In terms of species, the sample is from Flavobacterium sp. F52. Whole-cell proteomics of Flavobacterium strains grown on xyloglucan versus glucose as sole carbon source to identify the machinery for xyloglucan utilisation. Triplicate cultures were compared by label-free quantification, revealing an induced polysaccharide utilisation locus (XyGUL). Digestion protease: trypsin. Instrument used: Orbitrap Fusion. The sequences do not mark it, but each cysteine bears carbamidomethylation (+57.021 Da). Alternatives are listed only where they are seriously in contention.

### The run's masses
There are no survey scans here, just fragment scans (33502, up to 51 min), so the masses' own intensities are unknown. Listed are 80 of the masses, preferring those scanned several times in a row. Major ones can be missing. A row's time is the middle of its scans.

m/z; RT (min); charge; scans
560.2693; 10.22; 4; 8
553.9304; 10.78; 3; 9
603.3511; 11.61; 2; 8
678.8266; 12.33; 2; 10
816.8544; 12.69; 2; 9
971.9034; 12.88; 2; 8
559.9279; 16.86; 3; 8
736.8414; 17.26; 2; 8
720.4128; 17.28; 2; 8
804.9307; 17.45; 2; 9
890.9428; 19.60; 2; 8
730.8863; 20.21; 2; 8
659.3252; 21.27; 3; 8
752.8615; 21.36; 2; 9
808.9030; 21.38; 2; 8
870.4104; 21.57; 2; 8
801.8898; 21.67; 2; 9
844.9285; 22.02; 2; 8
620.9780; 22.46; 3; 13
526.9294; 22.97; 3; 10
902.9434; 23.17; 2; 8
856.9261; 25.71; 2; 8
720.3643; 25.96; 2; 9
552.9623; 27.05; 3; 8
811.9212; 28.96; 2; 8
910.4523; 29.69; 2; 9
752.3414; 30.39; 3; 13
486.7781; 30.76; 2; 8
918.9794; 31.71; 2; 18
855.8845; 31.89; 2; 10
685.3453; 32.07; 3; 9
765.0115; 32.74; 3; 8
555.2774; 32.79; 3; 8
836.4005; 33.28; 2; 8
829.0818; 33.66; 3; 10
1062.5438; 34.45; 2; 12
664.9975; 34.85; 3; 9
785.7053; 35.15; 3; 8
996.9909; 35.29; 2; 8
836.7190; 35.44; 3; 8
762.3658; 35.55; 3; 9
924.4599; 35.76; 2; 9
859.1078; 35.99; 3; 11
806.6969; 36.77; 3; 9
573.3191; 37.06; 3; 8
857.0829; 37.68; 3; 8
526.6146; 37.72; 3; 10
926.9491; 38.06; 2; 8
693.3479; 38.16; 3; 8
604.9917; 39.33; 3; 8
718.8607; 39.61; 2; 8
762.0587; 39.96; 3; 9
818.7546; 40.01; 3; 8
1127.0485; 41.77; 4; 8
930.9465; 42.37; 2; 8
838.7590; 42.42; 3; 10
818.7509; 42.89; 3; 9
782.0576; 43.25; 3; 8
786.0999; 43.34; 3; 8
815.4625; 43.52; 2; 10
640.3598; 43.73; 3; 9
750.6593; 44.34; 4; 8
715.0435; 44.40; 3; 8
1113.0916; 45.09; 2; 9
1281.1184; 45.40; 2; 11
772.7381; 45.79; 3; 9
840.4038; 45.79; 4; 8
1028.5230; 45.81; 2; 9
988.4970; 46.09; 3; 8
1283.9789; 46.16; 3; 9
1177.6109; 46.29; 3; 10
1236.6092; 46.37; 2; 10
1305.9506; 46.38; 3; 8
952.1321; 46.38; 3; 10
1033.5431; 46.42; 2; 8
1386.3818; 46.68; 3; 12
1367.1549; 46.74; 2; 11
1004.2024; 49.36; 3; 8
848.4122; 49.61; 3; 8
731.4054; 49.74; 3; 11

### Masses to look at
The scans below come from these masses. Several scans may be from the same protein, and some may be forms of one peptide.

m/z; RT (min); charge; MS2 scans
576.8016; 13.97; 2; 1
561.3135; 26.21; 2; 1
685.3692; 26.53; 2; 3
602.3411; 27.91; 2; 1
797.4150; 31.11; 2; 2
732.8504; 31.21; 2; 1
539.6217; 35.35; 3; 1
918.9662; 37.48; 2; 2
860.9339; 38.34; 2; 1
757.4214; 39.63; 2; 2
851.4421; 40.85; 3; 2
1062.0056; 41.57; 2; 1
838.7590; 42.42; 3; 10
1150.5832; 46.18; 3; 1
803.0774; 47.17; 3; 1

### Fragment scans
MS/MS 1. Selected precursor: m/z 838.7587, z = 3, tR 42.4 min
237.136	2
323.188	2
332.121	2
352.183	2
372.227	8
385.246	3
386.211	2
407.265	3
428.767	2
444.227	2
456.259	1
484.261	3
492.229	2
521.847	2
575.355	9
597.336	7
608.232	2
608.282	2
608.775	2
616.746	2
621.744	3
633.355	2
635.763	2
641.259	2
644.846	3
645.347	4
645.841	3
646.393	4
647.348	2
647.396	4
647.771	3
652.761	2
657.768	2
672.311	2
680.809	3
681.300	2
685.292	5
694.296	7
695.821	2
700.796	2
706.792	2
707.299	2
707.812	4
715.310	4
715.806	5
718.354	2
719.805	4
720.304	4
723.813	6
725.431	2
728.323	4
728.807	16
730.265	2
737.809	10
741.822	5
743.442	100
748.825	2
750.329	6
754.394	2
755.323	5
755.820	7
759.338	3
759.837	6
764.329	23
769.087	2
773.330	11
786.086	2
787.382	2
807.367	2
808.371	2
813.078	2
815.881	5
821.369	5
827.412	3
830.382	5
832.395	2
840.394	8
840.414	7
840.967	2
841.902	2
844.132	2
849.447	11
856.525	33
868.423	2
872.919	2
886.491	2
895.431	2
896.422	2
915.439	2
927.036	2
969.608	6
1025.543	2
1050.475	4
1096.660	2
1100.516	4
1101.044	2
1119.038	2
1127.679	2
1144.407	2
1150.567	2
Labelled peaks: nothing assigned
Rank 1: unidentified
Several fragments fit a peptide of similar m/z: TLVFNHDSWDNGSAIIPAPAFLK (3+), giving y3 at 407.265; y5 at 575.355; y6 at 646.393; y7 at 743.442; y8 at 856.525; y9 at 969.608; b9 at 1100.516; y11 at 1127.679

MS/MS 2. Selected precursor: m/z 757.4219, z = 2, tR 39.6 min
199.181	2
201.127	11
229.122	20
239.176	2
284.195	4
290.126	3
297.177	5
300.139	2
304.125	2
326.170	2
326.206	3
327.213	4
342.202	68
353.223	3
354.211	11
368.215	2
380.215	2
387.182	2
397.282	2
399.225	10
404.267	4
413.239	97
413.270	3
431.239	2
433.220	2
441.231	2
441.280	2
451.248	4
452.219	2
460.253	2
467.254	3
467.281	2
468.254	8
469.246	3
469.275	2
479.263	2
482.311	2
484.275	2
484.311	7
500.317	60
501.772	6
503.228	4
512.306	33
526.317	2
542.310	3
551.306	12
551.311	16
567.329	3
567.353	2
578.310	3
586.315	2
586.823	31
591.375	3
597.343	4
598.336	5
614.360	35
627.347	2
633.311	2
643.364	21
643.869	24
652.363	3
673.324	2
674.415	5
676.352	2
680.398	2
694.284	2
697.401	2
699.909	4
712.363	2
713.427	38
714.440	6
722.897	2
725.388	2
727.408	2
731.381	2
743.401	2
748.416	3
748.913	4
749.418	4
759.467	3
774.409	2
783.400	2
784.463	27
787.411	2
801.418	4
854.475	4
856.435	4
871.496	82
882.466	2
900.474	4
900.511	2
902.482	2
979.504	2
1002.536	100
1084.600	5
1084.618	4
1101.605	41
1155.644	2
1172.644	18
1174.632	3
Labelled peaks: y4 at 500.317; y5 +N at 614.360; y6 +V at 713.427; y7 +A at 784.463; y8 +S at 871.496; y9 +M at 1002.536; y9++ at 501.772; y10 +V at 1101.605; y10++ at 551.306; y11 +A at 1172.644; y11++ at 586.823; y12++ +L at 643.364; y13++ +L at 699.909; b3 +DLL at 342.202; b4 +A at 413.239; b5 +V at 512.306; b8 +MSA at 801.418; b9 +V at 900.474; y8-NH3 at 854.475; y11-NH3++ at 578.310; b7-H2O at 712.363; b8-H2O at 783.400; b9-H2O at 882.466; a5 at 484.311; parent-H2O++ at 748.416; parent-NH3++ at 748.913; int. LAV at 284.195; int. PQK at 354.211; int. LLAV at 397.282; int. NPQK at 468.254; y12++ iso1 at 643.869; parent-NH3++ iso1 at 749.418
Rank 1: DLLAVMSAVNPQKK
Probability: 99%

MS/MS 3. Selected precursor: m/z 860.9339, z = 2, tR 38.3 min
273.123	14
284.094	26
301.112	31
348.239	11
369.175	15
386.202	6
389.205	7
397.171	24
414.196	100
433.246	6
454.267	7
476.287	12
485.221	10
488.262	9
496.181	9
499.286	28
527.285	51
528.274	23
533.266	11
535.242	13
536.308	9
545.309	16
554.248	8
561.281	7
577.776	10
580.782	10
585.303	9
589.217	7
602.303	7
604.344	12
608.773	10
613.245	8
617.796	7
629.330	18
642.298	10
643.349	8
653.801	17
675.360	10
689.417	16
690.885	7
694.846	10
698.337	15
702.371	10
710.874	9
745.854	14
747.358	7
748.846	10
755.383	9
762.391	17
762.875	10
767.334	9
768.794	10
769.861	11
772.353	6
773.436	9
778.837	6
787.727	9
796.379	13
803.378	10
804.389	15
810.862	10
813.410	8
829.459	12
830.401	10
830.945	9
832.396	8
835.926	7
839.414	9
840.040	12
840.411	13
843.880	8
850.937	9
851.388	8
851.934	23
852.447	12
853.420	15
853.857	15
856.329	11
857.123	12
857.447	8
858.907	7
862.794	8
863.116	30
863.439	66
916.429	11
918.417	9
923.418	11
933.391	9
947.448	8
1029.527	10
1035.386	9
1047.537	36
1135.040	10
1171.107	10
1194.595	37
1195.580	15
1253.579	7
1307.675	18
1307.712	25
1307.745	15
Labelled peaks: y6 at 689.417; y9 +DEN at 1047.537; y10 +F at 1194.595; y11 +I at 1307.675; y12++ +I at 710.874; b3 +GNE at 301.112; b4 +I at 414.196; b5 +I at 527.285; b8 +FDE at 918.417; y9-H2O at 1029.527; y12-NH3++ at 702.371; b4-NH3 at 397.171; b7-NH3 at 772.353; a3 at 273.123; a4 at 386.202; a5 at 499.286; parent-H2O++ at 851.934
Rank 1: GNEIIFDENTLNITK
Probability: 90%

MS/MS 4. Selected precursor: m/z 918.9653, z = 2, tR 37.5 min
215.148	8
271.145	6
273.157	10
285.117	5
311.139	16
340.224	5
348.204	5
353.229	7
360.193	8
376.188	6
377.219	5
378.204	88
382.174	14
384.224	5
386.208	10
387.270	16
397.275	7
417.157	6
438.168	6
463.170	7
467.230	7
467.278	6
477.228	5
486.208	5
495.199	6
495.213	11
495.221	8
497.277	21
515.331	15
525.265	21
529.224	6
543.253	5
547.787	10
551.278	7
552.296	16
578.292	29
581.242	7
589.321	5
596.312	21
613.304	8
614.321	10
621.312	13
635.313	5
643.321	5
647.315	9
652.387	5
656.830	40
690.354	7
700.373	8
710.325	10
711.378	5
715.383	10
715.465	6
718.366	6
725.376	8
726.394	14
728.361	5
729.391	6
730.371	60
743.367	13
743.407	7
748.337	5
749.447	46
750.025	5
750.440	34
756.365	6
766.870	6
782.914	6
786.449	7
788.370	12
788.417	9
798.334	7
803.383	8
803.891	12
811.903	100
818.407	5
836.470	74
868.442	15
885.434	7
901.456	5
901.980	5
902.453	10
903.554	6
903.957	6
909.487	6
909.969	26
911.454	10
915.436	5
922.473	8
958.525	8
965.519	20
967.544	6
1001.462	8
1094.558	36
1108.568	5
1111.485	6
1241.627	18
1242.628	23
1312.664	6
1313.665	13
Labelled peaks: y3 +LVR at 387.270; y4 +Q at 515.331; y5 +H at 652.387; y6 +P at 749.447; y7 +S at 836.470; y8 +E at 965.519; y9 +E at 1094.558; y9++ at 547.787; y10 +F at 1241.627; y10++ at 621.312; y11 +A at 1312.664; y11++ at 656.830; y12++ +F at 730.371; y13++ +Y at 811.903; y14++ +I at 868.442; b3 +TIY at 378.204; b4 +F at 525.265; b5 +A at 596.312; b6 +F at 743.367; b8 +EE at 1001.462; y13-NH3++ at 803.383; b3-H2O at 360.193; b5-H2O at 578.292; b6-H2O at 725.376; a4 at 497.277; a6 at 715.383; parent-H2O++ at 909.969; int. YF at 311.139; int. YFA at 382.174; int. FAFE at 495.221; y13-NH3++ iso1 at 803.891; y10 iso1 at 1242.628
Rank 1: TIYFAFEESPHQLVR
Probability: 99%

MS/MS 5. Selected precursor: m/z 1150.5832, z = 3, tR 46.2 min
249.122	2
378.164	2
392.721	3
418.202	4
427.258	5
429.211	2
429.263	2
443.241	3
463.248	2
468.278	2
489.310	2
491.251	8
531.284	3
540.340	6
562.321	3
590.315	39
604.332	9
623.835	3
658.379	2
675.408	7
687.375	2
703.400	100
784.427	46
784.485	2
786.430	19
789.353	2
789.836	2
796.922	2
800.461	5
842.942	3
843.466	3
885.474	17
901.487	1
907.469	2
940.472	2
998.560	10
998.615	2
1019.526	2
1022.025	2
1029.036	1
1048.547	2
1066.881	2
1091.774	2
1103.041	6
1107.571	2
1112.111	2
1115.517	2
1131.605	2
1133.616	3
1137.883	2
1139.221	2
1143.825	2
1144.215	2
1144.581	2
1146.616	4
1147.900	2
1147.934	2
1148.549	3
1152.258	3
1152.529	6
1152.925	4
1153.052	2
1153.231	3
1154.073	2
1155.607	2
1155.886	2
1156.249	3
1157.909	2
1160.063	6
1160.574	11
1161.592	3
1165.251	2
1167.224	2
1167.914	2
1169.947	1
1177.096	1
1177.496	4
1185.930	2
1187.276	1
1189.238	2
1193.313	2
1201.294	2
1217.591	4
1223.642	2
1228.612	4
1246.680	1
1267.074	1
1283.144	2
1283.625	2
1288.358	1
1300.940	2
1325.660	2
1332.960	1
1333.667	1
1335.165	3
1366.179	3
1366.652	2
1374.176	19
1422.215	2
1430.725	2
Labelled peaks: y4 at 418.202; y5 +L at 531.284; y7 +GV at 687.375; y8 +P at 784.427; y8++ at 392.721; y9 +T at 885.474; y9++ at 443.241; y10 +L at 998.560; y12 +TF at 1246.680; y12++ at 623.835; y16++ at 842.942; y17++ +E at 907.469; y22++ at 1160.063; y25++ +PSF at 1325.660; y26++ +P at 1374.176; y27++ +L at 1430.725; b3 +YDV at 378.164; b4 +L at 491.251; b5 +V at 590.315; b6 +L at 703.400; b7 +P at 800.461; b10 +PSF at 1131.605; y21-NH3++ at 1103.041; y27-NH3++ at 1422.215; a5 at 562.321; a6 at 675.408; parent-H2O+++ at 1144.581; int. TF at 249.122; int. PPSF at 429.211; y22++ iso1 at 1160.574
Rank 1: YDVLVLPPSFPYGGMENPNLTFLTPGVLAGDR
Probability: 45%
Alternative assignments: YDVLVLPPSFPYGGMENPNLTFLTPGVIAGDR (prob. 45%)
The I/L forms fit the peaks equally well.

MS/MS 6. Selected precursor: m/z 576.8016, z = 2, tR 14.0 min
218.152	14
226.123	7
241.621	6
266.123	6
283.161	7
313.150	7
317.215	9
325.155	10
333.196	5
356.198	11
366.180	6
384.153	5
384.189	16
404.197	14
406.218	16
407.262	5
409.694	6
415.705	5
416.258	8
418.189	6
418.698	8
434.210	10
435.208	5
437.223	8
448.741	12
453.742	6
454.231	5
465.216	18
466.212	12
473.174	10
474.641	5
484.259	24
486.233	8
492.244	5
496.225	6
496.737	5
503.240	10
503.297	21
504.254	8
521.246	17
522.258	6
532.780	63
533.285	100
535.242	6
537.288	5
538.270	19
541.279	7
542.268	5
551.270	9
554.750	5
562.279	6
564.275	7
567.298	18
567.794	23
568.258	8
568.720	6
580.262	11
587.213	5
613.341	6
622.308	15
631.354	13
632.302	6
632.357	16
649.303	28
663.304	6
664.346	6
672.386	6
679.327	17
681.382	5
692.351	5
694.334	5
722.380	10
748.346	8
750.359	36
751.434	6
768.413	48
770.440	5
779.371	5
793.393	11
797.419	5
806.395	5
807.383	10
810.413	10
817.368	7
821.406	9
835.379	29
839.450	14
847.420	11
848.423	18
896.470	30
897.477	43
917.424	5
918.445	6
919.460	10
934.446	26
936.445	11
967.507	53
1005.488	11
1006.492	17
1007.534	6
Labelled peaks: nothing assigned
Rank 1: no confident match
Several fragments fit a peptide of similar m/z: SPAGAHQWVAK (2+), giving b4 at 313.150; b5 at 384.189; y4 at 503.297; b6 at 521.246; y5 at 631.354; b7 at 649.303; y6 at 768.413; b8 at 835.379; y7 at 839.450; y8 at 896.470; b9 at 934.446; y9 at 967.507; b10 at 1005.488

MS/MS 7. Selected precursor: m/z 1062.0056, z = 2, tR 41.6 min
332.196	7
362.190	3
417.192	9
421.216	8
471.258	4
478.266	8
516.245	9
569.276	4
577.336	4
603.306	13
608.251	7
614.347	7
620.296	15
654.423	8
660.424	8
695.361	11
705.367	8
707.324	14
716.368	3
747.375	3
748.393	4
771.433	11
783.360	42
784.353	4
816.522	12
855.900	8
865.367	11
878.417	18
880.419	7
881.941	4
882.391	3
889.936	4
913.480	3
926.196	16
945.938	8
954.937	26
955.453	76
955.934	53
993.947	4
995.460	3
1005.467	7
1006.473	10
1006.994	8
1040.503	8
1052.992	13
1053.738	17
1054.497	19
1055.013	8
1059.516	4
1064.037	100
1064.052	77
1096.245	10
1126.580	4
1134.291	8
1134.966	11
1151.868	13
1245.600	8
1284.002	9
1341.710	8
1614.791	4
Labelled peaks: y6 at 620.296; y7 +Y at 783.360; y9 +YI at 1059.516; y10 +W at 1245.600; y17++ at 954.937; y18++ +T at 1005.467; b6 at 603.306; b9 +TSS at 878.417; y17-H2O++ at 945.938; parent-H2O++ at 1052.992
Rank 1: LTPAGYTSSWYIYTDAASR
Probability: 90%

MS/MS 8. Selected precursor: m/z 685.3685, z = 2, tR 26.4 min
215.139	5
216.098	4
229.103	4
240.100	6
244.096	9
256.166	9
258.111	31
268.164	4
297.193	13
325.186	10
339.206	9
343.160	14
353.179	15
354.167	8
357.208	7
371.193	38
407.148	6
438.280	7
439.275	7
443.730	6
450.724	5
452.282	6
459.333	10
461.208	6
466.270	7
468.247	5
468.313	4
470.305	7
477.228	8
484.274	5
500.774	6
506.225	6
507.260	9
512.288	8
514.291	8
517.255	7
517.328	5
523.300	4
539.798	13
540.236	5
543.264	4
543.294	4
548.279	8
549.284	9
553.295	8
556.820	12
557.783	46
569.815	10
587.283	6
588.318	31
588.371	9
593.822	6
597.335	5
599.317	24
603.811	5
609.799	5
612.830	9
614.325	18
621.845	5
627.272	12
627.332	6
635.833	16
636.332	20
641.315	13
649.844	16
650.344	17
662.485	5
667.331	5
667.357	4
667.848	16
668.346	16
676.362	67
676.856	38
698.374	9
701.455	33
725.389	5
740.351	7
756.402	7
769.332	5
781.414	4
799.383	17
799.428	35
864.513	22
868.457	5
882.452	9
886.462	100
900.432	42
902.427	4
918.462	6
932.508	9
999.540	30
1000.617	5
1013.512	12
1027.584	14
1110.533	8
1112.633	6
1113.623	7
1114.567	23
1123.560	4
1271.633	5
Labelled peaks: y4 at 512.288; y5 +S at 599.317; y6 +V at 698.374; y7 +T at 799.428; y8 +S at 886.462; y8++ at 443.730; y9 +I at 999.540; y10 +L at 1112.633; y10++ at 556.820; b2 +EQ at 258.111; b3 +L at 371.193; b4 +I at 484.274; b10 at 1110.533; y3-H2O at 357.208; y7-H2O at 781.414; y8-H2O at 868.457; b2-H2O at 240.100; b3-H2O at 353.179; b3-NH3 at 354.167; b4-H2O at 466.270; b5-H2O at 553.295; b11-NH3++ at 603.811; parent-H2O++ at 676.362; parent-NH3++ at 676.856
Rank 1: EQLISTVSHDLK
Probability: 99%
Probable co-eluting peptide: VNEYYIEALKK (2+), giving b3 at 343.160; b4 at 506.225; y5 at 588.371; y6 at 701.455; y7 at 864.513; y8 at 1027.584

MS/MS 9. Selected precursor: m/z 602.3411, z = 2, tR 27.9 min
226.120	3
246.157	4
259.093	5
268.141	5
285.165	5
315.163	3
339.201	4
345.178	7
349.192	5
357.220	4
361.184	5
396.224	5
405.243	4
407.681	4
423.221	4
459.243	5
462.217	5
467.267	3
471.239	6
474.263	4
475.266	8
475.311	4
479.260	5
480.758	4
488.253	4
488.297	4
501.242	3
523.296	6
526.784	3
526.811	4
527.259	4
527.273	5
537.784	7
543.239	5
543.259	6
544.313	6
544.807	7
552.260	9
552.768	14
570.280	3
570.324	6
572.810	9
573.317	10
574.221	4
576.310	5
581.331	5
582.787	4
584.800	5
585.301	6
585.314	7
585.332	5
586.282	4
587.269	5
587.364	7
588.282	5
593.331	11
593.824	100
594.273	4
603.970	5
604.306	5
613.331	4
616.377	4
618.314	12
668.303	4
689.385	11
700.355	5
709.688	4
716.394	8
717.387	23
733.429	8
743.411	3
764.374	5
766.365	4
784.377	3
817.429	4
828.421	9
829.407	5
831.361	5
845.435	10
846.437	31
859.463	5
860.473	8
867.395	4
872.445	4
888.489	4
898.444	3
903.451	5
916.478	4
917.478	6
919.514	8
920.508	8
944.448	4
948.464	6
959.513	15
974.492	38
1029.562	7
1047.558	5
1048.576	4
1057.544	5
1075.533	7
Labelled peaks: y6 at 733.429; y7 +W at 919.514; y8 +Q at 1047.558; b2 +RQ at 285.165; b3 +W at 471.239; b4 +F at 618.314; b5 +V at 717.387; b6 +Q at 845.435; b6++ at 423.221; b7 +A at 916.478; b8 +I at 1029.562; y6-NH3 at 716.394; b2-NH3 at 268.141; b5-NH3 at 700.355; b6-NH3 at 828.421; b7-H2O at 898.444; a5 at 689.385; parent-H2O++ at 593.331; parent-NH3++ at 593.824
Rank 1: RQWFVQAIR
Probability: 99%
Probable co-eluting peptide: FKAGAELEGAVN (2+), giving b5 at 475.266; b6 at 604.306; b9 at 903.451; b10 at 974.492

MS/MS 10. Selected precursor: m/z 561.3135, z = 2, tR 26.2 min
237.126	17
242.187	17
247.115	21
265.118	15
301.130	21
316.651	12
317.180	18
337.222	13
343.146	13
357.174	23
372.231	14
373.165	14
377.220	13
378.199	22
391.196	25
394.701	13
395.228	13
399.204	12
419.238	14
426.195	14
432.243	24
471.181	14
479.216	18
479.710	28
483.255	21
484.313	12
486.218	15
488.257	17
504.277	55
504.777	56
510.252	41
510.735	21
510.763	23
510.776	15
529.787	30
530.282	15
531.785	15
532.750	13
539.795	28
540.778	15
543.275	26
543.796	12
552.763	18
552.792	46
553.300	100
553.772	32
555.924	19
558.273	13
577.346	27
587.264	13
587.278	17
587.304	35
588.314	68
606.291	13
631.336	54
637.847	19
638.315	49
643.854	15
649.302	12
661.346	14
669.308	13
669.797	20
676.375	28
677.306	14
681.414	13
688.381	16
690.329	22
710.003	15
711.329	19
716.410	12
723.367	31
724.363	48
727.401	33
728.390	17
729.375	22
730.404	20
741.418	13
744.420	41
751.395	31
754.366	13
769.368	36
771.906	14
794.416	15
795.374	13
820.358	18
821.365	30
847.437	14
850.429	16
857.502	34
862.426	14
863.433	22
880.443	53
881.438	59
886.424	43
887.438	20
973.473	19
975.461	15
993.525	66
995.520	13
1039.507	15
Labelled peaks: y3 +FTK at 395.228; y4 +D at 510.252; y5 +Q at 638.315; y6 +L at 751.395; y7 +E at 880.443; y8 +L at 993.525; b2 +KL at 242.187; b4 +EL at 484.313; b6 +QD at 727.401; b8++ +FT at 488.257; y3-H2O at 377.220; y3-NH3 at 378.199; y4-NH3++ at 247.115; y7-H2O at 862.426; parent-NH3++ at 552.792
Rank 1: KLELQDFTK
Probability: 99%

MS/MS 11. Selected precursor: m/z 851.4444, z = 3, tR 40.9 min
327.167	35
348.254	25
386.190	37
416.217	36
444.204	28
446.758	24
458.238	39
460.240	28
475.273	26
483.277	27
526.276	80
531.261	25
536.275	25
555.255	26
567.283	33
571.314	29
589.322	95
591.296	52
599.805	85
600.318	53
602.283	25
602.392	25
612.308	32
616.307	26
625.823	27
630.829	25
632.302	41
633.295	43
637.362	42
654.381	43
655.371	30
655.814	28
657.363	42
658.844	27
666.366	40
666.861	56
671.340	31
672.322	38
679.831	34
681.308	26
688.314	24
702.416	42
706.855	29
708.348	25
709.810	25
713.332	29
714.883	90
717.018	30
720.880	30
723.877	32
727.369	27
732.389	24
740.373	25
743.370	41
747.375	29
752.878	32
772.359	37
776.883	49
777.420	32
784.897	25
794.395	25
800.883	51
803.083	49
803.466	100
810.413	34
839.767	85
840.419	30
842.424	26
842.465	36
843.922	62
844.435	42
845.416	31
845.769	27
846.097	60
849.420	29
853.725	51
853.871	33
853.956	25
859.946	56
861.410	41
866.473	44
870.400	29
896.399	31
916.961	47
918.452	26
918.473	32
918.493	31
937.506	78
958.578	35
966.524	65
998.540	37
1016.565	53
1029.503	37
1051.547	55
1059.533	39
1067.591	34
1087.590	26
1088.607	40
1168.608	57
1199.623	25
Labelled peaks: y5 at 589.322; y6 +L at 702.416; y7 +T at 803.466; y8 +Y at 966.524; y9 +T at 1067.591; y10 +T at 1168.608; y14++ at 843.922; b9 at 866.473; b10 +A at 937.506; b11 +N at 1051.547; b11++ at 526.276; b12++ +F at 599.805; b14++ +WT at 743.370; y5-H2O at 571.314; b12-NH3++ at 591.296; b15-H2O++ at 784.897; b17-H2O++ at 916.961; parent-NH3+++ at 845.769; parent-NH3+++ iso1 at 846.097
Rank 1: KAVGAPENVANFWTTYTLQNTVK
Probability: 90%

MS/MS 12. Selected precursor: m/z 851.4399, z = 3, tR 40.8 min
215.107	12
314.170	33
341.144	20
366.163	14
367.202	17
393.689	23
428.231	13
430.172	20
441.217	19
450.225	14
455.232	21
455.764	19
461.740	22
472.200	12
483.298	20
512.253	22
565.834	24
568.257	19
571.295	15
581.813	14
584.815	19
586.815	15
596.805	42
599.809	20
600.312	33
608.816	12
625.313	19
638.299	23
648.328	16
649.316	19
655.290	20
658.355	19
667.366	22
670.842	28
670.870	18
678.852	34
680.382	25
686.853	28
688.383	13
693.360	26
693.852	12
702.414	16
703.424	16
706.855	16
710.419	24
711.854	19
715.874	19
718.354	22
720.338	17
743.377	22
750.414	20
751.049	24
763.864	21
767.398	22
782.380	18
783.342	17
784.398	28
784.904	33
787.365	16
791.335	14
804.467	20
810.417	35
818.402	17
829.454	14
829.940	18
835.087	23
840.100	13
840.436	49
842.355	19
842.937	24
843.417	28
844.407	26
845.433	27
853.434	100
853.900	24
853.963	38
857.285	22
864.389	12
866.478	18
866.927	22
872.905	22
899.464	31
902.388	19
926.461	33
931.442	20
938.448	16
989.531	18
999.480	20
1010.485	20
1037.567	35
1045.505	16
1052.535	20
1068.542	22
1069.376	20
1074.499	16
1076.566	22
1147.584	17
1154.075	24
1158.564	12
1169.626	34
Same precursor as scan 11 and at about the same time. Recurring here: scan 11's b9, b12++, b14++ and y6.
Labelled peaks: y6 at 702.414; y10++ at 584.815; b8 at 767.398; b9 +V at 866.478; b12++ +ANF at 599.809; b14++ +WT at 743.377; b21++ at 1154.075; b15-H2O++ at 784.904; b16-NH3++ at 866.927; parent-H2O+++ at 845.433
Rank 1: KAVGAPENVANFWTTYTLQNTVK
Probability: 90%

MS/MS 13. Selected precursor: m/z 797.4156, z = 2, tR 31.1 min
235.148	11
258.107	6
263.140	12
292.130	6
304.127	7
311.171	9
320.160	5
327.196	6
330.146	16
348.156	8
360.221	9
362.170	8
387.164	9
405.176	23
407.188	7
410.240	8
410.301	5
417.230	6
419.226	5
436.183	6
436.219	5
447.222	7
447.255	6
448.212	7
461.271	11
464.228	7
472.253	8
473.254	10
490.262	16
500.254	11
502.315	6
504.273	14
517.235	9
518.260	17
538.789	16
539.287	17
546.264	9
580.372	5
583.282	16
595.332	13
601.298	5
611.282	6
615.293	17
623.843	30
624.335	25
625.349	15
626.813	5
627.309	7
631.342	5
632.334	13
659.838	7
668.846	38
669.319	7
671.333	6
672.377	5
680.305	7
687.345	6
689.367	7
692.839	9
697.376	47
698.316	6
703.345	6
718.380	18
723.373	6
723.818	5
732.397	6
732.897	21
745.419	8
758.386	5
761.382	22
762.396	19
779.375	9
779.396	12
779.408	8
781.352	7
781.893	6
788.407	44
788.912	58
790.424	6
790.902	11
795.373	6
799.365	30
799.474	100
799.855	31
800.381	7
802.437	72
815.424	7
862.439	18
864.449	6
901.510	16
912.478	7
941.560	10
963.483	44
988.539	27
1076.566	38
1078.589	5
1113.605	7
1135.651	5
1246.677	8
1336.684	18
Labelled peaks: y4 at 461.271; y5 +Y at 624.335; y7 +TH at 862.439; y8 +T at 963.483; y9 +I at 1076.566; y9++ at 538.789; y10++ +I at 595.332; y11 +G at 1246.677; y11++ at 623.843; y12++ +F at 697.376; y13++ +A at 732.897; b3 +EAF at 348.156; b4 +G at 405.176; b5 +I at 518.260; b6 +I at 631.342; b7 +T at 732.397; b3-H2O at 330.146; b4-H2O at 387.164; b5-H2O at 500.254; b8-H2O at 815.424; a3 at 320.160; a5 at 490.262; parent-H2O++ at 788.407; parent-NH3++ at 788.912; y9++ iso1 at 539.287
Rank 1: EAFGIITTHYSNLK
Probability: 99%

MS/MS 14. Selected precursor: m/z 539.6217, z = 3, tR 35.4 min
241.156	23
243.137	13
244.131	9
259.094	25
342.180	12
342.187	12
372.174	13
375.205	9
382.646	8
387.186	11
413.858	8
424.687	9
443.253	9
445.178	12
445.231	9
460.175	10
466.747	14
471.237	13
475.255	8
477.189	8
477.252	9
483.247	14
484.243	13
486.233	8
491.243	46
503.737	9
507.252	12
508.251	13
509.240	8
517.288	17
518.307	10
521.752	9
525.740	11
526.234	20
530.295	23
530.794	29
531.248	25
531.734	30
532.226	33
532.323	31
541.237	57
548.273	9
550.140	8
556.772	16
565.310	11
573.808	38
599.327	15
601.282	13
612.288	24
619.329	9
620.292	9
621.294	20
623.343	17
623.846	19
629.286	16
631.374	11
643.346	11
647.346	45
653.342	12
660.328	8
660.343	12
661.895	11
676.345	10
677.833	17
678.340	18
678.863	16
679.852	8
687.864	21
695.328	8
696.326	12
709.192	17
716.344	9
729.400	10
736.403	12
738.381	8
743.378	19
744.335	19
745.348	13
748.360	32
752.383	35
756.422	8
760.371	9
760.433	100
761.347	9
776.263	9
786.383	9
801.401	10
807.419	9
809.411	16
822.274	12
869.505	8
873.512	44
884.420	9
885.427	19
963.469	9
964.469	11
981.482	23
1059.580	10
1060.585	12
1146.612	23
Labelled peaks: y4 at 532.323; y5 +D at 647.346; y6 +L at 760.433; y7 +I at 873.512; y9 +GE at 1059.580; y9++ at 530.295; y10 +S at 1146.612; y10++ at 573.808; y11++ +V at 623.343; y12++ +E at 687.864; y13++ +E at 752.383; b2 +IE at 243.137; b3 +E at 372.174; b4 +V at 471.237; b7 +SGE at 744.335; y12-H2O++ at 678.863; y13-H2O++ at 743.378; a7 at 716.344; int. SGEI at 387.186; int. LDAW at 486.233; y9++ iso1 at 530.794; y11++ iso1 at 623.846; y9 iso1 at 1060.585
Rank 1: IEEVSGEILDAWKK
Probability: 99%

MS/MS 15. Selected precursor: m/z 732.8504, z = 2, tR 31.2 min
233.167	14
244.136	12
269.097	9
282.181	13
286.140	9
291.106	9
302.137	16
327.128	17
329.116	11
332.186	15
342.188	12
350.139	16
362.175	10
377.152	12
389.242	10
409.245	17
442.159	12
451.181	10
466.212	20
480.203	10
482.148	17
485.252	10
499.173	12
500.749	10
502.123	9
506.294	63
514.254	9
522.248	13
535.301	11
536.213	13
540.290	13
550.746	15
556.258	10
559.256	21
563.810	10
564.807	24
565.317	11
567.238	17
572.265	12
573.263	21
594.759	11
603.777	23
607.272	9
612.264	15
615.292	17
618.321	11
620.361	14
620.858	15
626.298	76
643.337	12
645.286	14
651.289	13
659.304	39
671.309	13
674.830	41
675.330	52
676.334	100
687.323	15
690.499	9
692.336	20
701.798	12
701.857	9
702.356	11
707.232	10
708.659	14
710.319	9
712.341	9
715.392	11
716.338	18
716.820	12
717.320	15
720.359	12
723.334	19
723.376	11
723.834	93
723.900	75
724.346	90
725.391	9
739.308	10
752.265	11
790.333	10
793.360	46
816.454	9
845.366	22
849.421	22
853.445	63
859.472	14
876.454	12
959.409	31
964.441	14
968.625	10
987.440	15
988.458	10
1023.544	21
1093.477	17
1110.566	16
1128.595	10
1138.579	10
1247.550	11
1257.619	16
Labelled peaks: y3 +YVK at 409.245; y4 +P at 506.294; y7 +SM[Oxidation]I at 853.445; y9 +GI at 1023.544; y10 +D at 1138.579; b3 +NPD at 327.128; b4 +D at 442.159; b5 +G at 499.173; b6 +I at 612.264; b9 +SM[Oxidation]I at 959.409; b5-NH3 at 482.148; parent-NH3++ at 724.346
Rank 1: NPDDGISM[Oxidation]IPYVK
Probability: 99%

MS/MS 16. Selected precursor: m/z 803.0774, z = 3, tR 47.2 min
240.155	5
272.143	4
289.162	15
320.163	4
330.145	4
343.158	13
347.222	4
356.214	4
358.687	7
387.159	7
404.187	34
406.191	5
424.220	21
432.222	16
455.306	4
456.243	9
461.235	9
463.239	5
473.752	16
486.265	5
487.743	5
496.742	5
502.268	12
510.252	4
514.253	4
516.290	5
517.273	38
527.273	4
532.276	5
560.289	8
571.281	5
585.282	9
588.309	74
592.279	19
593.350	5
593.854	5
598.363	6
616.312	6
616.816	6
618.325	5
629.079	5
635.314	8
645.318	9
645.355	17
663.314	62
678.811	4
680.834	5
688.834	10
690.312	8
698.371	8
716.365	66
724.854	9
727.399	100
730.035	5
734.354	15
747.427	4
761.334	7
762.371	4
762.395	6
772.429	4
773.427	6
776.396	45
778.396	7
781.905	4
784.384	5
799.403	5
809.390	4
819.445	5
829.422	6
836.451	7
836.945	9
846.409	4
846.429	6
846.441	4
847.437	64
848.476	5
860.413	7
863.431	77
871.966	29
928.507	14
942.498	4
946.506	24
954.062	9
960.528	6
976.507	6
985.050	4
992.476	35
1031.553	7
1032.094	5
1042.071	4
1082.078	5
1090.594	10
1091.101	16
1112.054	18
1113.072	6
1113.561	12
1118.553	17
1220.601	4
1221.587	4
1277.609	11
Labelled peaks: y2 +NR at 289.162; y3 +D at 404.187; y4 +I at 517.273; y5 +A at 588.309; y6 +Q at 716.365; y6++ at 358.687; y7 +F at 863.431; y7++ at 432.222; y8 +E at 992.476; y8++ at 496.742; y10 +DI at 1220.601; y11 +G at 1277.609; y12++ +V at 688.834; y20++ at 1112.054; b5 at 532.276; b6 +L at 645.355; b7 +M at 776.396; b8 +A at 847.437; b9 +I at 960.528; b10 +A at 1031.553; y3-NH3 at 387.159; y5-NH3 at 571.281; y7-NH3 at 846.409; y8-H2O++ at 487.743; b8-H2O at 829.422; b9-H2O at 942.498; a8 at 819.445; int. IDN at 343.158; int. IPSY at 461.235; int. PSYLM at 592.279; int. PSYLMA at 663.314
Rank 1: AIPSYLMAIAVGDIEFQAIDNR
Probability: 99%

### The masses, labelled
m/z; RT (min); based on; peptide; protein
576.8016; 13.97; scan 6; no label; -
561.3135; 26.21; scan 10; KLELQDFTK; histidine kinase (A0A444W0D7)
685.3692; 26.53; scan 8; EQLISTVSHDLK; histidine kinase (A0A444W0D7)
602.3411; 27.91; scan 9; RQWFVQAIR; Aminopeptidase N (A0A444W3V1)
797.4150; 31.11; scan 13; EAFGIITTHYSNLK; -
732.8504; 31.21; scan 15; NPDDGISM[Oxidation]IPYVK; Aminopeptidase N (A0A444W3V1)
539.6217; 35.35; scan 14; IEEVSGEILDAWKK; -
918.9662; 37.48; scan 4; TIYFAFEESPHQLVR; -
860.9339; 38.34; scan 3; GNEIIFDENTLNITK; Aminopeptidase N (A0A444W3V1)
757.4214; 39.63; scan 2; DLLAVMSAVNPQKK; Aminopeptidase N (A0A444W3V1)
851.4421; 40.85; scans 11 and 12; KAVGAPENVANFWTTYTLQNTVK; -
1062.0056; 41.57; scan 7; LTPAGYTSSWYIYTDAASR; -
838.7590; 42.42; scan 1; no label; -
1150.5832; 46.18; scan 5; YDVLVLPPSFPYGGMENPNLTFLTPGVLAGDR (I or L uncertain); Aminopeptidase N (A0A444W3V1)
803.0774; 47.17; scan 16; AIPSYLMAIAVGDIEFQAIDNR; Aminopeptidase N (A0A444W3V1)

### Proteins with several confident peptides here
- Scans 2, 3, 5, 9, 15 and 16: 6 peptides of Aminopeptidase N (NU08_1148, A0A444W3V1, Flavobacterium anhuiense). These scans cover residues 72-86, 185-198, 211-232, 271-302, 388-400 and 543-551 of its 615 residues.
- Scans 8 and 10: 2 peptides of histidine kinase (NU08_1635, A0A444W0D7, Flavobacterium anhuiense). These scans cover residues 156-164 and 324-335 of its 812 residues.